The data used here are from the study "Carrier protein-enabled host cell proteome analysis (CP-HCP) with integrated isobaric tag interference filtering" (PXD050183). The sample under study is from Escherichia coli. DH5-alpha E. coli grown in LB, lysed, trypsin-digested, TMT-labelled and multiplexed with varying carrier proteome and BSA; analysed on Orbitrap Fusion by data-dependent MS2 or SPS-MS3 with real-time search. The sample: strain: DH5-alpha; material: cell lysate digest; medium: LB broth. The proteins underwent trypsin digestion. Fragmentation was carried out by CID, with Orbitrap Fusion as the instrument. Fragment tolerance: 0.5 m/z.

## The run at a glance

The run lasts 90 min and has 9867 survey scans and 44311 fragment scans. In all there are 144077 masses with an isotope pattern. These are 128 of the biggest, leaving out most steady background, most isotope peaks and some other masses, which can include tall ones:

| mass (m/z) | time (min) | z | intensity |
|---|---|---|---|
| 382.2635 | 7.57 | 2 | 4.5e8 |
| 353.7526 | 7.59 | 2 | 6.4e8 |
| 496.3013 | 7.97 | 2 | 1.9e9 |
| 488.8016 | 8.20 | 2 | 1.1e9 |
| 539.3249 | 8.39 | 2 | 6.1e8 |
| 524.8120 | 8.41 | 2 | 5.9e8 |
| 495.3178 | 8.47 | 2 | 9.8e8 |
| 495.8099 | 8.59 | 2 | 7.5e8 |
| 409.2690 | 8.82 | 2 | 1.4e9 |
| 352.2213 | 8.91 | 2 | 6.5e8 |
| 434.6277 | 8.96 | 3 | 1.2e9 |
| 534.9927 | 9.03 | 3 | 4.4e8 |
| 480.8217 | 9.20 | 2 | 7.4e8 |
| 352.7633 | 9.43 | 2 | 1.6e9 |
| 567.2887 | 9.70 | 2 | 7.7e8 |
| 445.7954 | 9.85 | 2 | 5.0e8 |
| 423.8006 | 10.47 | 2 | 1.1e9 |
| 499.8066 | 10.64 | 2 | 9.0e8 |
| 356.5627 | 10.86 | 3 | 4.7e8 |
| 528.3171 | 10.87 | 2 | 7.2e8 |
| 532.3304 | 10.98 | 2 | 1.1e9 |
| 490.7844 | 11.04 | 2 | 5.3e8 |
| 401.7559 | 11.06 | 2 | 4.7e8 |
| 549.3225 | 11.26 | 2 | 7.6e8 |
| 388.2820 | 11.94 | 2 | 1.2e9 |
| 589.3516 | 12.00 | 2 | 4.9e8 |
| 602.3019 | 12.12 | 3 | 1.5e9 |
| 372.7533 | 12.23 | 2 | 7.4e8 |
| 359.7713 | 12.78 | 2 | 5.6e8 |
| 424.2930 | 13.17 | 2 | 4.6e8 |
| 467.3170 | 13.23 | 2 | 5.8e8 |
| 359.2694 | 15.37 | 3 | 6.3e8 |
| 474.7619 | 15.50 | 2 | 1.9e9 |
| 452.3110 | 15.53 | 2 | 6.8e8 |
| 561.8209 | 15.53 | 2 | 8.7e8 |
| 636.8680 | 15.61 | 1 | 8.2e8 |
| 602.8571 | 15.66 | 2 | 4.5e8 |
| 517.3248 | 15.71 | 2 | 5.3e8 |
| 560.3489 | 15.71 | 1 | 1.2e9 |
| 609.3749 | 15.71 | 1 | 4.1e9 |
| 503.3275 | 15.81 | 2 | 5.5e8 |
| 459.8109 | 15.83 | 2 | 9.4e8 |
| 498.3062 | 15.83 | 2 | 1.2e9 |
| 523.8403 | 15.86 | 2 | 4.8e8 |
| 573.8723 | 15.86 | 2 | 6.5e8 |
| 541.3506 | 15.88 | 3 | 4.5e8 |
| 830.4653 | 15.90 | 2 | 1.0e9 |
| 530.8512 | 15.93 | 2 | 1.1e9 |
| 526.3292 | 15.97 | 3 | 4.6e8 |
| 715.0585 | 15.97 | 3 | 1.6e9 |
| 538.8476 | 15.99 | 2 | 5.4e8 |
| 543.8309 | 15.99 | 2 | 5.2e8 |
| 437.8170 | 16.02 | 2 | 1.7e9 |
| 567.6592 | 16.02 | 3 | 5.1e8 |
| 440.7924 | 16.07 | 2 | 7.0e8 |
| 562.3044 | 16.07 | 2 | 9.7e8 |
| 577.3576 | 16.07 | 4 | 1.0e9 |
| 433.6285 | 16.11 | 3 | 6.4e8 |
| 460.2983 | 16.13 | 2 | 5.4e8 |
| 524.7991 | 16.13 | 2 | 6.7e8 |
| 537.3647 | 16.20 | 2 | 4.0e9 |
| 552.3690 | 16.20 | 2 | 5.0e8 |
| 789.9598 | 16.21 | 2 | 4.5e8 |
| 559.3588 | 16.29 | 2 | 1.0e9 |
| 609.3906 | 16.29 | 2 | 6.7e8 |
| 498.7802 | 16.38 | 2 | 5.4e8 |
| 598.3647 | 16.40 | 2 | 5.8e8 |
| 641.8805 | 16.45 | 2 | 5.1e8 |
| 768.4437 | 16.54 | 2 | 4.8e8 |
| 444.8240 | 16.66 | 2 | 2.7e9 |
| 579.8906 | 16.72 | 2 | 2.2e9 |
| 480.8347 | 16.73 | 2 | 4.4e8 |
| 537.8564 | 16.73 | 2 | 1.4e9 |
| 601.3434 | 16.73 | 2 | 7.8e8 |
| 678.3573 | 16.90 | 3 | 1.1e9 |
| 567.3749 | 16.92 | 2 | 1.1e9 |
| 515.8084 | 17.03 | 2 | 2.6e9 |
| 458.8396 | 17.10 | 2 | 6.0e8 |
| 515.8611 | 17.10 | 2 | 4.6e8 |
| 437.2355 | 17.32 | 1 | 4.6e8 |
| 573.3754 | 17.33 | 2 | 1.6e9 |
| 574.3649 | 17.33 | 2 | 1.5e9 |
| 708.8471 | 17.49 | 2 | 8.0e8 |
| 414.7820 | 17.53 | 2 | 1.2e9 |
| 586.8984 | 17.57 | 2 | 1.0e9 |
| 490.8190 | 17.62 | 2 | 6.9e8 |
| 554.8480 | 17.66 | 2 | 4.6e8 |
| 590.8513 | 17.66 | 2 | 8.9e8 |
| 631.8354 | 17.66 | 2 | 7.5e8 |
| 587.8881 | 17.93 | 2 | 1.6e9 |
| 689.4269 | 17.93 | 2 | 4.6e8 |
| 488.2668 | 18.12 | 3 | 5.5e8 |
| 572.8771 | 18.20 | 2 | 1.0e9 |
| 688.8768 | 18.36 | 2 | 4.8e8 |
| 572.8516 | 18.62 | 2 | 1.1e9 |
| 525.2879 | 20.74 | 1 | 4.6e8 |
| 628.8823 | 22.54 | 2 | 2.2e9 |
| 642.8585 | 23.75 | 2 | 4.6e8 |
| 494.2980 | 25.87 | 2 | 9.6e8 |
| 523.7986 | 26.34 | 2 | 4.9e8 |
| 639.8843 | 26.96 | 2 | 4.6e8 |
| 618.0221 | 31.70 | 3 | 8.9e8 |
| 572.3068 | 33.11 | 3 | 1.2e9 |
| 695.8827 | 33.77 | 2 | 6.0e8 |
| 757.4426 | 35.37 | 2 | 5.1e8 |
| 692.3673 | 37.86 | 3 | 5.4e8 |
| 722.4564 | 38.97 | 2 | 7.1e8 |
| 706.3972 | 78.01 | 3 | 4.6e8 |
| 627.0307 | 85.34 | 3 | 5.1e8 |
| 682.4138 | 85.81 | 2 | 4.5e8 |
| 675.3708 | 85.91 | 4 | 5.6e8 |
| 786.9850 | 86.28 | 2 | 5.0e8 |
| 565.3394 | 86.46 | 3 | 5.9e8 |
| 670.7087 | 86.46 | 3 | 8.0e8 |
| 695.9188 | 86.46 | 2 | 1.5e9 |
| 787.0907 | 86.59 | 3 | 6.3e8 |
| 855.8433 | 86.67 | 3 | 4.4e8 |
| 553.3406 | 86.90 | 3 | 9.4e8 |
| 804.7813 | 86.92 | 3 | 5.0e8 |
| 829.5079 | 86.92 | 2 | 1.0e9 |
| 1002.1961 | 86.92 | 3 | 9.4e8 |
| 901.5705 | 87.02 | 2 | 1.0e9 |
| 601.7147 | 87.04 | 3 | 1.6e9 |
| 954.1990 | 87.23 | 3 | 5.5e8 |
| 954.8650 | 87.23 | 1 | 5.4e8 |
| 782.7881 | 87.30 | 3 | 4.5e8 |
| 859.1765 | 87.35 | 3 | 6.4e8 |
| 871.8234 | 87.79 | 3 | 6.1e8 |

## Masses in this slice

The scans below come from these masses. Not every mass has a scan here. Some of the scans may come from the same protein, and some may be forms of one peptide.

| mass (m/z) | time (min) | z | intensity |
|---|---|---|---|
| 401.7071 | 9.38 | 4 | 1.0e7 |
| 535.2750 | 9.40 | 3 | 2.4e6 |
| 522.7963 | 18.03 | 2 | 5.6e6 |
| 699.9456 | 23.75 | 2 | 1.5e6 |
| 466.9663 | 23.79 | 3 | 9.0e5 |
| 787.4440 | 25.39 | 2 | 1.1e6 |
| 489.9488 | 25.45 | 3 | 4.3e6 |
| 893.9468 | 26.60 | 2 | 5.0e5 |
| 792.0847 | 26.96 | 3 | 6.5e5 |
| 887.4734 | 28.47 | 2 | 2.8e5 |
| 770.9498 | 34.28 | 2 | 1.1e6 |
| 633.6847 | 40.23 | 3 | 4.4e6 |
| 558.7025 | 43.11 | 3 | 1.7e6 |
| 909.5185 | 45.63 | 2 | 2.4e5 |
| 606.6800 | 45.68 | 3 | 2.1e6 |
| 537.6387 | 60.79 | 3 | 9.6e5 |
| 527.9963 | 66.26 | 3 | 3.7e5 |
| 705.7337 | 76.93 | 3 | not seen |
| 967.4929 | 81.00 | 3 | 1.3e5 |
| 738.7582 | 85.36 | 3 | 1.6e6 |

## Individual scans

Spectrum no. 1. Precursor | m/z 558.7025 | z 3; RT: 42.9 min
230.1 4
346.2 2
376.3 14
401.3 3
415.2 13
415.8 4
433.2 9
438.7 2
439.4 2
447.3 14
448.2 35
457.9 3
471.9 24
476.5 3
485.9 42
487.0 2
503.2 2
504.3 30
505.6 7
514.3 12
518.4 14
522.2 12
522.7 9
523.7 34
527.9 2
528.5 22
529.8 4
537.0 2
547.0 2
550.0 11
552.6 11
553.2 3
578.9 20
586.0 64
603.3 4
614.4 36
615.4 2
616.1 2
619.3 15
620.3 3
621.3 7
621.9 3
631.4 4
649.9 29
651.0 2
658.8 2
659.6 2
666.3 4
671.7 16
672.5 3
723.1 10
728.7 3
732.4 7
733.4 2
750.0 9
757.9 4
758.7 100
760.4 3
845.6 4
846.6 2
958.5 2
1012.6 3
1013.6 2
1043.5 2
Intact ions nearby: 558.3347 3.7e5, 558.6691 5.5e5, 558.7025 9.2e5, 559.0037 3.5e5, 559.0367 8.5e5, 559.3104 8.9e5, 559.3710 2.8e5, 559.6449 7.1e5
Proposed peptide: [TMT6plex]-LK[TMT6plex]ELIDAGK[TMT6plex], 99%
Protein: Fumarate hydratase class I, anaerobic (fumB, P14407)
Assignments: 376.3 y1 | 415.2 b3^2+ or y2-H2O | 433.2 y2 | 471.9 b4^2+ | 504.3 y3 | 528.5 b5^2+ | 586.0 b6^2+ | 619.3 y4 | 620.3 y4 isotope | 621.3 b7^2+ | 649.9 b8^2+ | 732.4 y5 | 733.4 y5 isotope | 845.6 y6 | 846.6 y6 isotope

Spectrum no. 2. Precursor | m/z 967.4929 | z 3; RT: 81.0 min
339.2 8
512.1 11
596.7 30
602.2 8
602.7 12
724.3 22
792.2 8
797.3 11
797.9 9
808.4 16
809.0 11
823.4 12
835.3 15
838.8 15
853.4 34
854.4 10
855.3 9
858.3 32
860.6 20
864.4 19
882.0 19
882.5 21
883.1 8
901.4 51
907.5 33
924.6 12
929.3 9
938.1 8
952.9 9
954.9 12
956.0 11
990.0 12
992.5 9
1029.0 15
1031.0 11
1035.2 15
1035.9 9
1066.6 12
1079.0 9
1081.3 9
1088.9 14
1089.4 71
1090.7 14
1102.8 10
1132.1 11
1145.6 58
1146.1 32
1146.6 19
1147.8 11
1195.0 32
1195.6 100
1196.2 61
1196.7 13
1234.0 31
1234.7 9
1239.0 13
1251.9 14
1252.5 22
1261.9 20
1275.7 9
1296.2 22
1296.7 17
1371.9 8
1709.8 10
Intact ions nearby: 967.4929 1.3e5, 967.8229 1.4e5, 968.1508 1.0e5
Proposed peptide: ASNSTYK[TMT6plex]PLPQAGAFGEEVIVNSEY, 98%
Protein: Class B acid phosphatase (aphA, P0AE22)
Assignments: 512.1 y4 | 596.7 b9^2+ | 724.3 y6 | 808.4 b14^2+ | 823.4 y7 | 882.5 b15^2+ | 901.4 b16-H2O^2+ | 1081.3 y9 | 1089.4 b19^2+ | 1145.6 b20^2+ | 1195.6 b21^2+ | 1252.5 b22^2+ | 1296.2 b23^2+ | 1371.9 y23^2+ | 1709.8 y16

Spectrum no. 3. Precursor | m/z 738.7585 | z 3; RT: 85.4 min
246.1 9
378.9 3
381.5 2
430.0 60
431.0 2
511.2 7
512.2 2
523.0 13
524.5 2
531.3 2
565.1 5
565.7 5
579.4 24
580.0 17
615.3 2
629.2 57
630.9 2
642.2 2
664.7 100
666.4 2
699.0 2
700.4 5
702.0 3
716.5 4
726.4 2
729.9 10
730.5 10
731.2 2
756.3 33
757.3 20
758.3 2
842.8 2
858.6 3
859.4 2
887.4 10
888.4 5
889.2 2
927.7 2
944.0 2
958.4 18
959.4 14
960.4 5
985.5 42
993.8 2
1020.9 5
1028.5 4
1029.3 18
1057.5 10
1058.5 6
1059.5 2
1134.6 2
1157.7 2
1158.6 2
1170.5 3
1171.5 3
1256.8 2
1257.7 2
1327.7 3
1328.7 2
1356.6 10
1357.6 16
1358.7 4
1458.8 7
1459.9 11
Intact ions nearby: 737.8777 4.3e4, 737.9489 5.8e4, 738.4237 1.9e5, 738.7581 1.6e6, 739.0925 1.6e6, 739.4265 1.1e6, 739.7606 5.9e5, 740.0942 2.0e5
Proposed peptide: [TMT6plex]-VK[TMT6plex]GDWLVAMPQGLDAR, 99%
Protein: Probable acrylyl-CoA reductase AcuI (acuI, P26646)
Assignments: 246.1 y2 | 378.9 y7^2+ | 430.0 b4^2+ | 523.0 b5^2+ | 579.4 b6^2+ | 629.2 b7^2+ or y15^3+ | 642.2 y6-NH3 | 664.7 b8^2+ | 729.9 b9^2+ | 756.3 y7 | 757.3 y7 isotope | 858.6 b4 | 859.4 b4 isotope | 887.4 y8 | 888.4 y8 isotope | 958.4 y9 | 959.4 y9 isotope | 985.5 b14^2+ | 1057.5 y10 | 1058.5 y10 isotope | 1157.7 b6 | 1170.5 y11 | 1171.5 y11 isotope | 1256.8 b7 | 1257.7 b7 isotope | 1327.7 b8 | 1328.7 b8 isotope | 1356.6 y12 | 1458.8 b9

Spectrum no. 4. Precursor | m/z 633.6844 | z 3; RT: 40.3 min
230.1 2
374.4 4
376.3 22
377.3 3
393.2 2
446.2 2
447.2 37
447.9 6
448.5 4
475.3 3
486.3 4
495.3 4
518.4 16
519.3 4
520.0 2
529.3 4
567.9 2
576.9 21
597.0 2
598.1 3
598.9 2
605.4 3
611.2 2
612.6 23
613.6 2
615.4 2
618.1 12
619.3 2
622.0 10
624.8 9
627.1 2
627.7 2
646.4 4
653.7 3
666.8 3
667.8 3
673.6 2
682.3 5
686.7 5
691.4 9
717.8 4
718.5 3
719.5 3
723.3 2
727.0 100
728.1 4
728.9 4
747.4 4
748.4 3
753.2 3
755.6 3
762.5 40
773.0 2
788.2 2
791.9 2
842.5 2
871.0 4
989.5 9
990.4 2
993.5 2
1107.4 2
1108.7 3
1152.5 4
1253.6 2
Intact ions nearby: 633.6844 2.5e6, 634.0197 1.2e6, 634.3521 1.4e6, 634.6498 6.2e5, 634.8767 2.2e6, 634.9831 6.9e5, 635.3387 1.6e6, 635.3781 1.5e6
Proposed peptide: [TMT6plex]-ADLPESFYTQAAK[TMT6plex], 99%
Protein: Probable acrylyl-CoA reductase AcuI (acuI, P26646)
Assignments: 376.3 y1 | 377.3 y1 isotope | 447.2 y2 | 486.3 b7-H2O^2+ | 495.3 b7^2+ | 518.4 y3 | 519.3 y3 isotope | 567.9 b8-H2O^2+ | 576.9 b8^2+ | 618.1 b9-H2O^2+ | 646.4 y4 | 682.3 b10-H2O^2+ | 691.4 b10^2+ | 717.8 b11-H2O^2+ | 727.0 b11^2+ | 747.4 y5 | 762.5 b12^2+ | 842.5 b6 | 989.5 b7 | 990.4 b7 isotope | 1152.5 b8 | 1253.6 b9

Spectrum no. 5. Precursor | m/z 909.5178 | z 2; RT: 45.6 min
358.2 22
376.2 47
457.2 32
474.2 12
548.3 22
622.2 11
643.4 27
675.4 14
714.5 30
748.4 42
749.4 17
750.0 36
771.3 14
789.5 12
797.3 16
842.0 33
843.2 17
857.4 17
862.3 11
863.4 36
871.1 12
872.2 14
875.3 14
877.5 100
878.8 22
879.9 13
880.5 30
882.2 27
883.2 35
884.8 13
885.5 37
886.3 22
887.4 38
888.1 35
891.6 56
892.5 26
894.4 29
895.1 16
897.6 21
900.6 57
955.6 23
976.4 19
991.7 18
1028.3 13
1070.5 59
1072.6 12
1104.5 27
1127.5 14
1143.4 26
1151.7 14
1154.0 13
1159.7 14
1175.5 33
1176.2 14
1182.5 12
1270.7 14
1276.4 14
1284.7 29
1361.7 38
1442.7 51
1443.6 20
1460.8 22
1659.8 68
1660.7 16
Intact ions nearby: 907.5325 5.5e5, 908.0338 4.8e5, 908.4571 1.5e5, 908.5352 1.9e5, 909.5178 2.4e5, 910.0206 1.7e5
Proposed peptide: [TMT6plex]-QVWAGAIDTVGDK[TMT6plex], 99%
Protein: Probable acrylyl-CoA reductase AcuI (acuI, P26646)
Assignments: 358.2 b1 | 376.2 y1 | 457.2 b2 | 474.2 y2-NH3 | 548.3 y3 | 643.4 b3 | 714.5 b4 | 748.4 y5 | 749.4 y5 isotope | 771.3 b5 | 863.4 y6 | 900.6 precursor-H2O^2+ | 976.4 y7 | 1070.5 b8 | 1104.5 y9 | 1175.5 y10 | 1270.7 b10 | 1361.7 y11 | 1442.7 b12 | 1443.6 b12 isotope | 1460.8 y12

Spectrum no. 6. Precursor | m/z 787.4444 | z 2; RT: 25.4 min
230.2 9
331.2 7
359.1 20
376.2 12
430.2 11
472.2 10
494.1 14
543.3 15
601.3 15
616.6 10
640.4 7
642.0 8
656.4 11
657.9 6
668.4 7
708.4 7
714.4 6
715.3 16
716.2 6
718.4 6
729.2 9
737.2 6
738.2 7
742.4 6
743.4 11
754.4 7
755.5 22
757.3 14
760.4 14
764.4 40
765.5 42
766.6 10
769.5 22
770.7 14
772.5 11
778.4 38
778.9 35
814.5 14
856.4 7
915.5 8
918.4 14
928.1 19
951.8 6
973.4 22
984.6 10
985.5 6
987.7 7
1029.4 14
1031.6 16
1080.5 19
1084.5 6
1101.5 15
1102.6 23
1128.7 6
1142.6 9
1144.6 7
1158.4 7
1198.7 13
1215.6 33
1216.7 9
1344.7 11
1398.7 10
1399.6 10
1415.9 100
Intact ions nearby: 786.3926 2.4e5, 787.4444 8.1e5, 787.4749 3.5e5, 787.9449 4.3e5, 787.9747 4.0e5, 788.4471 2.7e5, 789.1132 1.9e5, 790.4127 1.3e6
Proposed peptide: [TMT6plex]-EIENVTNITGVR, 99%
Protein: Sulfur carrier protein FdhD (fdhD, Q8X8B5)
Assignments: 359.1 b1 | 430.2 y8^2+ | 472.2 b2 | 601.3 b3 | 715.3 b4 | 716.2 b4 isotope | 742.4 y7-H2O | 743.4 y7-NH3 | 760.4 y7 | 778.4 precursor-H2O^2+ | 814.5 b5 | 915.5 b6 | 973.4 y9 | 1029.4 b7 | 1084.5 y10-H2O | 1102.6 y10 | 1142.6 b8 | 1198.7 y11-NH3 | 1215.6 y11 | 1216.7 y11 isotope | 1399.6 b11

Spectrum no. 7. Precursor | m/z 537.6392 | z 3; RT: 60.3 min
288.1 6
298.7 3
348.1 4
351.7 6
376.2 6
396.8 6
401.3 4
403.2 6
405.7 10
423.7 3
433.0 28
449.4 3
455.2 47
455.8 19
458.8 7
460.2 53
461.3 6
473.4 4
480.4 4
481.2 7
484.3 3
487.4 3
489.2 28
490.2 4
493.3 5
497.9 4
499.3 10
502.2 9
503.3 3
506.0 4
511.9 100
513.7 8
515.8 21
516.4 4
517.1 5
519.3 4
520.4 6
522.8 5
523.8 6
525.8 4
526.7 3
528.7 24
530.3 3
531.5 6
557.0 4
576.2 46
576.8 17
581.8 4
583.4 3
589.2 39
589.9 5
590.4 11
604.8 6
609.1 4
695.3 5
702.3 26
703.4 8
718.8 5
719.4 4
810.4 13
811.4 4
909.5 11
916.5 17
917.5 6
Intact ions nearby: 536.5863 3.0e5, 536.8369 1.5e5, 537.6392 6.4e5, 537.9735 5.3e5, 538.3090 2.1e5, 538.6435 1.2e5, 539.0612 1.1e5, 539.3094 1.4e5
Proposed peptide: [TMT6plex]-APTPVDVIEGDIR, 99%
Protein: Carboxy-S-adenosyl-L-methionine synthase (cmoA, Q8XCH6)
Assignments: 288.1 y2 | 351.7 y6^2+ | 401.3 y7^2+ | 403.2 y3 | 405.7 b6^2+ | 455.2 b7^2+ | 458.8 y8^2+ | 460.2 y4 | 461.3 y4 isotope | 499.3 b3 | 511.9 b8^2+ | 576.2 b9^2+ | 589.2 y5 | 604.8 b10^2+ | 702.3 y6 | 703.4 y6 isotope | 810.4 b6 | 811.4 b6 isotope | 909.5 b7 | 916.5 y8 | 917.5 y8 isotope

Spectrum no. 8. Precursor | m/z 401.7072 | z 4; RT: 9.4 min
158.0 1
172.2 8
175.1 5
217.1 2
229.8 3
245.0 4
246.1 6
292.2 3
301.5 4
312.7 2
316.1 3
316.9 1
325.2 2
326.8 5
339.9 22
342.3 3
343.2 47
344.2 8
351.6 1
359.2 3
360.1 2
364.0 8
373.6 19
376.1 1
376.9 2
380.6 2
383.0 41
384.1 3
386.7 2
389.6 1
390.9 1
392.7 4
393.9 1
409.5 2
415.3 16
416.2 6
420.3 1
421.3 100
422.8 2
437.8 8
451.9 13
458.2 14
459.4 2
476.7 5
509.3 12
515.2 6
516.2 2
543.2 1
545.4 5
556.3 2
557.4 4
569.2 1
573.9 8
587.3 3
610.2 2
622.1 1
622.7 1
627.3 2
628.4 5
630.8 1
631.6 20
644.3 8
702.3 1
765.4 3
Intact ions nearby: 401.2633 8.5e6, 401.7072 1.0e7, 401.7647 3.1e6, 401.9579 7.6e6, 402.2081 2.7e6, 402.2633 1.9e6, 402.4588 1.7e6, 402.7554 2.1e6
Proposed peptide: [TMT6plex]-EGVHLHDEDPAR, 99%
Protein: Mannosyl-3-phosphoglycerate phosphatase (yedP, Q8XB99)
Assignments: 172.2 y3^2+ | 175.1 y1 | 246.1 y2 | 325.2 y3-H2O | 339.9 b7^3+ | 343.2 y3 | 359.2 b1 | 364.0 y9^3+ | 383.0 b8^3+ or b5^2+ | 421.3 b9^3+ | 451.9 b6^2+ | 458.2 y4 | 476.7 y8^2+ | 509.3 b7^2+ | 515.2 b3 | 516.2 b3 isotope | 545.4 y9^2+ | 573.9 b8^2+ | 587.3 y5 | 631.6 b9^2+ | 702.3 y6 | 765.4 b5

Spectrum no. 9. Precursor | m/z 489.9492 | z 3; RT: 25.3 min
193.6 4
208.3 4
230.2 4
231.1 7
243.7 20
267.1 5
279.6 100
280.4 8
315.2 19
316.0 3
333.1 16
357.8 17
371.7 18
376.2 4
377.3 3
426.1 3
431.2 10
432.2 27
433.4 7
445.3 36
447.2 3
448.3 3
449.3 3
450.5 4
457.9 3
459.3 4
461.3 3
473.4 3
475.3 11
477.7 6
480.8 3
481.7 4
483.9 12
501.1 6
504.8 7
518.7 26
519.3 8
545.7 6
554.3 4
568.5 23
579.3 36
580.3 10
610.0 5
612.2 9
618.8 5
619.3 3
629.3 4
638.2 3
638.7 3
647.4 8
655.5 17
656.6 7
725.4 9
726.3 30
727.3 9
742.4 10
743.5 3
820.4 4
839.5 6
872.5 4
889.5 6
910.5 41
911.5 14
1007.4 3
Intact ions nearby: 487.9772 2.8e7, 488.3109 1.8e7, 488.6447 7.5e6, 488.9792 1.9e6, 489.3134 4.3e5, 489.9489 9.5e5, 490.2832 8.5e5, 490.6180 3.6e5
Proposed peptide: [TMT6plex]-RGDAIFFVTGR, 99%
Protein: Class B acid phosphatase (aphA, P0AE22)
Assignments: 193.6 b1^2+ | 279.6 b3^2+ | 315.2 y3-H2O or b4^2+ | 333.1 y3 | 371.7 b5^2+ | 432.2 y4 | 433.4 y4 isotope | 445.3 b6^2+ | 483.9 precursor-H2O^3+ | 518.7 b7^2+ | 568.5 b8^2+ | 579.3 y5 | 580.3 y5 isotope | 612.2 b4-NH3 | 618.8 b9^2+ | 629.3 b4 | 647.4 b10^2+ | 725.4 b5-NH3 | 726.3 y6 | 727.3 y6 isotope | 742.4 b5 | 743.5 b5 isotope | 839.5 y7 | 872.5 b6-NH3 | 889.5 b6 | 910.5 y8 | 911.5 y8 isotope

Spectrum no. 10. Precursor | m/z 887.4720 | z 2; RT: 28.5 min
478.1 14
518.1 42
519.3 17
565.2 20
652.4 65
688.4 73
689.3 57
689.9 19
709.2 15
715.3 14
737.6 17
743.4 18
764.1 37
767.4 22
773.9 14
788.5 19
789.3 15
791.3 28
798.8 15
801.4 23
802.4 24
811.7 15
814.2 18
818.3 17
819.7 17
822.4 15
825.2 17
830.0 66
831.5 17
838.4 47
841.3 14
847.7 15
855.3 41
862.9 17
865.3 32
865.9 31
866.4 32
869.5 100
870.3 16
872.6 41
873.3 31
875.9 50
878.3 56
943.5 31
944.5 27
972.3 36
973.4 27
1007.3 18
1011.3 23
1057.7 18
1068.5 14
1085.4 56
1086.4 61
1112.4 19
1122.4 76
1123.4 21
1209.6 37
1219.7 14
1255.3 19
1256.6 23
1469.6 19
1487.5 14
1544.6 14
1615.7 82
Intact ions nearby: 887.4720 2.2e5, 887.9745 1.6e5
Proposed peptide: [TMT6plex]-TFSPESEDYLK[TMT6plex], 90%
Protein: Class B acid phosphatase (aphA, P0AE22)
Assignments: 478.1 b2 | 565.2 b3 | 652.4 y3 | 767.4 y4 | 791.3 b5 | 1112.4 y7 | 1122.4 b8 | 1123.4 b8 isotope | 1209.6 y8

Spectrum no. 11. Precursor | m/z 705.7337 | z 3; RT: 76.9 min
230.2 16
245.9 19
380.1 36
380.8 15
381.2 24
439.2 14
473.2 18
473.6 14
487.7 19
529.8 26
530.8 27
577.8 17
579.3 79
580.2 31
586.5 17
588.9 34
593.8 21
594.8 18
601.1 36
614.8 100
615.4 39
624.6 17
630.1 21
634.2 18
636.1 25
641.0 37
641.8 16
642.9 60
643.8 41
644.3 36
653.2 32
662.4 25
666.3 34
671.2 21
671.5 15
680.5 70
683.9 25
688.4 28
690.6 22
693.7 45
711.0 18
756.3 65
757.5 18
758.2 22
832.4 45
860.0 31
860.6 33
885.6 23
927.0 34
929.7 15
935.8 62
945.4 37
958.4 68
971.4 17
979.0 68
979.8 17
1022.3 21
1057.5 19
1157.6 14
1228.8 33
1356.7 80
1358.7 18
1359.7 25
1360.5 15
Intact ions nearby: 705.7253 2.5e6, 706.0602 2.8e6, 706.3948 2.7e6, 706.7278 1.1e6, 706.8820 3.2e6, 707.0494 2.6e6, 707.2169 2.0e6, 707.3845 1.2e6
Compared with scan 3, the neutral mass is about 99.07 Da lighter. Shared peaks include scan 3's y7, y9, y10 and y12. Shifted by that mass, divided by the ion's charge: that scan's b4^2+ to 380.1 (b3^2+ here), b5^2+ to 473.2 (b4^2+ here), b7 to 1157.6 (b6 here), b8 to 1228.8 (b7 here), b8^2+ to 614.8 (b7^2+ here).
Proposed peptide: [TMT6plex]-K[TMT6plex]GDWLVAMPQGLDAR, 99%
Protein: Probable acrylyl-CoA reductase AcuI (acuI, P26646)
Assignments: 380.1 b3^2+ | 473.2 b4^2+ | 529.8 b5^2+ or y10^2+ | 579.3 b6^2+ | 614.8 b7^2+ | 644.3 b2 | 671.5 b8-H2O^2+ | 680.5 b8^2+ | 756.3 y7 | 935.8 b13^2+ | 945.4 b4 | 958.4 y9 | 971.4 b14^2+ | 1057.5 y10 | 1157.6 b6 | 1228.8 b7 | 1356.7 y12 | 1359.7 b8

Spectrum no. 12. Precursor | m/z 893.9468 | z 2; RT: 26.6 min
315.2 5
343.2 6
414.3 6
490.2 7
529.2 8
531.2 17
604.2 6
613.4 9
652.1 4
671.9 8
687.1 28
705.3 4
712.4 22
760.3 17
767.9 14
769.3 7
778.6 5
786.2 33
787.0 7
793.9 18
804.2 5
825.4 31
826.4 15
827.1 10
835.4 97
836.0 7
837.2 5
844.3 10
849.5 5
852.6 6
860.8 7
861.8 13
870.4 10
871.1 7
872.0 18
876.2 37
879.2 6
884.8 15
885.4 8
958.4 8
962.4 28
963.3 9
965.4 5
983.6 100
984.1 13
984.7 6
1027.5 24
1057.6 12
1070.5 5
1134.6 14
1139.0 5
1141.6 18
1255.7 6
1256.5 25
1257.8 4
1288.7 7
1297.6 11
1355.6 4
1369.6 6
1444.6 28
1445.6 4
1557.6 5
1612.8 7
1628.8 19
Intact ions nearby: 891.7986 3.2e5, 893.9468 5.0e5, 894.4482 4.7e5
Proposed peptide: [TMT6plex]-IFYGDSDNDITAAR, 99%
Protein: Class B acid phosphatase (aphA, P0AE22)
Assignments: 315.2 a1 | 343.2 b1 | 490.2 b2 | 531.2 y5 | 760.3 y7 | 825.4 b5 | 826.4 b5 isotope | 884.8 precursor-H2O^2+ | 962.4 y9 | 963.3 y9 isotope | 1027.5 b7 | 1134.6 y11 | 1141.6 b8 | 1256.5 b9 | 1297.6 y12 | 1369.6 b10 | 1444.6 y13 | 1445.6 y13 isotope | 1612.8 b13

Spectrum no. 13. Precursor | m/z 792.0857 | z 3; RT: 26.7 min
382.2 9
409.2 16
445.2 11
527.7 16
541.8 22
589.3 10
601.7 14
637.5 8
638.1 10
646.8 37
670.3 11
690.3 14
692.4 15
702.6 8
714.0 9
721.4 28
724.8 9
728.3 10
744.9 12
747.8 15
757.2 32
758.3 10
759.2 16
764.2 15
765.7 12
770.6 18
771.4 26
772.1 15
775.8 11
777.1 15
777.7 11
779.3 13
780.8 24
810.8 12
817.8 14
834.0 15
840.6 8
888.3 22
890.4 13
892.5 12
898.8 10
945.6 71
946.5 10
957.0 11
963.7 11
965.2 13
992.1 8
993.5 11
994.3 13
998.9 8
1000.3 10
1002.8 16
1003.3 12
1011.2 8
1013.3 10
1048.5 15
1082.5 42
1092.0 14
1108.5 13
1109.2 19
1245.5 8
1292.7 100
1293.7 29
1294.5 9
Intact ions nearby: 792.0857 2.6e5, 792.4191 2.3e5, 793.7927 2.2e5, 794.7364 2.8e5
Proposed peptide: [TMT6plex]-TNPQFAGHPFGTTVTAETLR, 99%
Protein: Sulfur acceptor protein CsdE (csdE, P0AGF3)
Assignments: 445.2 b2 | 541.8 b8^2+ | 589.3 y5 | 646.8 y12^2+ | 670.3 b4 | 690.3 y6 | 692.4 b11^2+ | 779.3 y15^2+ | 888.3 b6 | 890.4 y8 | 945.6 b7 | 946.5 b7 isotope | 993.5 b17^2+ | 1048.5 y10 | 1082.5 b8 | 1292.7 y12 | 1293.7 y12 isotope

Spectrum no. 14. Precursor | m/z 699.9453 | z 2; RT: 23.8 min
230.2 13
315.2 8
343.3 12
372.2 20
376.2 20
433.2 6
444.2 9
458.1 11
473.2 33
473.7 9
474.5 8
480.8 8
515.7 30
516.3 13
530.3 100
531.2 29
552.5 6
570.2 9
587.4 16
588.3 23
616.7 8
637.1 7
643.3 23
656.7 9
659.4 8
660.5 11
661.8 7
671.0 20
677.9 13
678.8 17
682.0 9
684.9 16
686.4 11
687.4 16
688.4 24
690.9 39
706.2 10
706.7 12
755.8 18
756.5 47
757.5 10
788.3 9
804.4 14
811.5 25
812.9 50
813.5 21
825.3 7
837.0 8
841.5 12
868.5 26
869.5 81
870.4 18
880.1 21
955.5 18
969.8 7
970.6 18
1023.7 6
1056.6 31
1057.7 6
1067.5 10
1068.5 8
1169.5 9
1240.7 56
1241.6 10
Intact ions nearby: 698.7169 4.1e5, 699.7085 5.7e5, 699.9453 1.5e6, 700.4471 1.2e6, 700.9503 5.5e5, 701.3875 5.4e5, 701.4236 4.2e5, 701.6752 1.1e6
Proposed peptide: [TMT6plex]-LTSGPALPGK[TMT6plex], 99%
Protein: DNA topoisomerase 4 subunit B (parE, P20083)
Assignments: 315.2 a1 | 343.3 b1 | 376.2 y1 | 433.2 y2 | 444.2 b2 | 530.3 y3 | 531.2 b3 | 570.2 b4-H2O | 588.3 b4 | 643.3 y4 | 690.9 precursor-H2O^2+ | 756.5 b6 | 757.5 b6 isotope | 811.5 y6 | 841.5 a7 | 868.5 y7 | 869.5 b7 | 870.4 b7 isotope | 955.5 y8 | 1023.7 b9 | 1056.6 y9 | 1057.7 y9 isotope

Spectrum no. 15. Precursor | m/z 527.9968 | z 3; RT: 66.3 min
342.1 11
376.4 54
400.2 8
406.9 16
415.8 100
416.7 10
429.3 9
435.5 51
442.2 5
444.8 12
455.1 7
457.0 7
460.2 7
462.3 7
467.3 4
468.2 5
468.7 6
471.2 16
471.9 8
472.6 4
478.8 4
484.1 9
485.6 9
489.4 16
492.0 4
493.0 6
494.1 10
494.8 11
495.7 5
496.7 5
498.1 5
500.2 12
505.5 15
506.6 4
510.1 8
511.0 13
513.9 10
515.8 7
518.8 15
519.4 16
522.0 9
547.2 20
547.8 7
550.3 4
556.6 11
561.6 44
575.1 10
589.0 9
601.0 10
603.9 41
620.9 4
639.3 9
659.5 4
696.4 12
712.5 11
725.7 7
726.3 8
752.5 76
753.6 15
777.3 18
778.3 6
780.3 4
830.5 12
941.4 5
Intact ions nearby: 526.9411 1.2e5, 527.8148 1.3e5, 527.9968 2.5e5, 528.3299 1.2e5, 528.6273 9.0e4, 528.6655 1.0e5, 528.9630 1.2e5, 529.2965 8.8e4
Proposed peptide: [TMT6plex]-QLPALPDELK[TMT6plex], 50%
Protein: Sulfur acceptor protein CsdE (csdE, P0AGF3), if the peptide is right
Assignments: 376.4 y1 | 415.8 y5^2+ | 489.4 y2 | 522.0 precursor-H2O^3+ | 556.6 y8^2+ | 603.9 b9^2+ | 752.5 b5 | 753.6 b5 isotope | 830.5 y5

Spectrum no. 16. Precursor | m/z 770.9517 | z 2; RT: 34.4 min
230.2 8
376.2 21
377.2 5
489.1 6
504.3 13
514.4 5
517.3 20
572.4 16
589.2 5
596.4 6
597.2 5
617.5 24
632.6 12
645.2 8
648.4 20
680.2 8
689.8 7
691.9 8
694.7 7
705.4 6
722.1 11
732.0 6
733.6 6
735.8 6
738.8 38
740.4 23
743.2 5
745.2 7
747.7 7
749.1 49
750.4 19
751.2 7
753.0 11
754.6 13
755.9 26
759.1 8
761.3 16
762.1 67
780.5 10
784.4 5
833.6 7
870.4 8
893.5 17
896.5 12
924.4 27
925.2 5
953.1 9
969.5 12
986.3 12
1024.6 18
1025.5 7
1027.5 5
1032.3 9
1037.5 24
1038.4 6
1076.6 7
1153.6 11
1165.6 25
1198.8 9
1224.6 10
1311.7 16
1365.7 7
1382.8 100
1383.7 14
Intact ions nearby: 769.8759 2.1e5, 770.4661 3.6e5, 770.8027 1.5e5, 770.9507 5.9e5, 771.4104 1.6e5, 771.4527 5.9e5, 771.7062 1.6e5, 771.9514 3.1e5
Proposed peptide: [TMT6plex]-SAEMLYLQK[TMT6plex], 99%
Protein: Mannosyl-3-phosphoglycerate phosphatase (yedP, Q8XB99)
Assignments: 376.2 y1 | 377.2 y1 isotope | 489.1 a3 | 504.3 y2 | 517.3 b3 | 617.5 y3 | 648.4 b4 | 761.3 b5 | 762.1 precursor-H2O^2+ | 780.5 y4 | 893.5 y5 | 924.4 b6 | 925.2 b6 isotope | 1024.6 y6 | 1025.5 y6 isotope | 1037.5 b7 | 1038.4 b7 isotope | 1153.6 y7 | 1165.6 b8 | 1224.6 y8

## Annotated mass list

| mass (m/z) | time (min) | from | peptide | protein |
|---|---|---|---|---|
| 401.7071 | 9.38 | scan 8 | [TMT6plex]-EGVHLHDEDPAR | yedP |
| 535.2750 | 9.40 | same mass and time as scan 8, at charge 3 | [TMT6plex]-EGVHLHDEDPAR | yedP |
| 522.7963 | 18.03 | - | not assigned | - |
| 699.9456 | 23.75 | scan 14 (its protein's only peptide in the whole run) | [TMT6plex]-LTSGPALPGK[TMT6plex] | parE (rests on one peptide) |
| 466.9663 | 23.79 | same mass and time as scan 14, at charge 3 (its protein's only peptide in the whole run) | [TMT6plex]-LTSGPALPGK[TMT6plex] | parE (rests on one peptide) |
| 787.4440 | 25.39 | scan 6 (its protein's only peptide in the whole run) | [TMT6plex]-EIENVTNITGVR | fdhD (rests on one peptide) |
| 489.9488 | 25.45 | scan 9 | [TMT6plex]-RGDAIFFVTGR | aphA |
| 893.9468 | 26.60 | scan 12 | [TMT6plex]-IFYGDSDNDITAAR | aphA |
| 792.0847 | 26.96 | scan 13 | [TMT6plex]-TNPQFAGHPFGTTVTAETLR | csdE |
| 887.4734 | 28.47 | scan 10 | [TMT6plex]-TFSPESEDYLK[TMT6plex] | aphA |
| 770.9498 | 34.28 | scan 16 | [TMT6plex]-SAEMLYLQK[TMT6plex] | yedP |
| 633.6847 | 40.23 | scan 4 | [TMT6plex]-ADLPESFYTQAAK[TMT6plex] | acuI |
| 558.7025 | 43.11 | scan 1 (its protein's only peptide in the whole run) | [TMT6plex]-LK[TMT6plex]ELIDAGK[TMT6plex] | fumB (rests on one peptide) |
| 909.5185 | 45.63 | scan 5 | [TMT6plex]-QVWAGAIDTVGDK[TMT6plex] | acuI |
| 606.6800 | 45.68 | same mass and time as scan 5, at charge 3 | [TMT6plex]-QVWAGAIDTVGDK[TMT6plex] | acuI |
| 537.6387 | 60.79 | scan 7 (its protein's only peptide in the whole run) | [TMT6plex]-APTPVDVIEGDIR | cmoA (rests on one peptide) |
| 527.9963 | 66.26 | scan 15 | [TMT6plex]-QLPALPDELK[TMT6plex] (only a guess) | csdE, if the peptide is right |
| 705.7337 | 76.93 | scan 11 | [TMT6plex]-K[TMT6plex]GDWLVAMPQGLDAR | acuI |
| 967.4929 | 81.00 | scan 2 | ASNSTYK[TMT6plex]PLPQAGAFGEEVIVNSEY | aphA |
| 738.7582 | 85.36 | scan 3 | [TMT6plex]-VK[TMT6plex]GDWLVAMPQGLDAR | acuI |

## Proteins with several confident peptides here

- Scans 2, 9, 10 and 12: 4 peptides of Class B acid phosphatase (aphA, P0AE22). These scans cover residues 87-97, 129-139, 188-201 and 213-237 of its 237 residues.
- Scans 3, 4, 5 and 11: 4 peptides of Probable acrylyl-CoA reductase AcuI (acuI, P26646). These scans cover residues 104-119, 210-222 and 284-296 of its 324 residues.
- Scans 8 and 16: 2 peptides of Mannosyl-3-phosphoglycerate phosphatase (yedP, Q8XB99). These scans cover residues 51-59 and 237-248 of its 271 residues.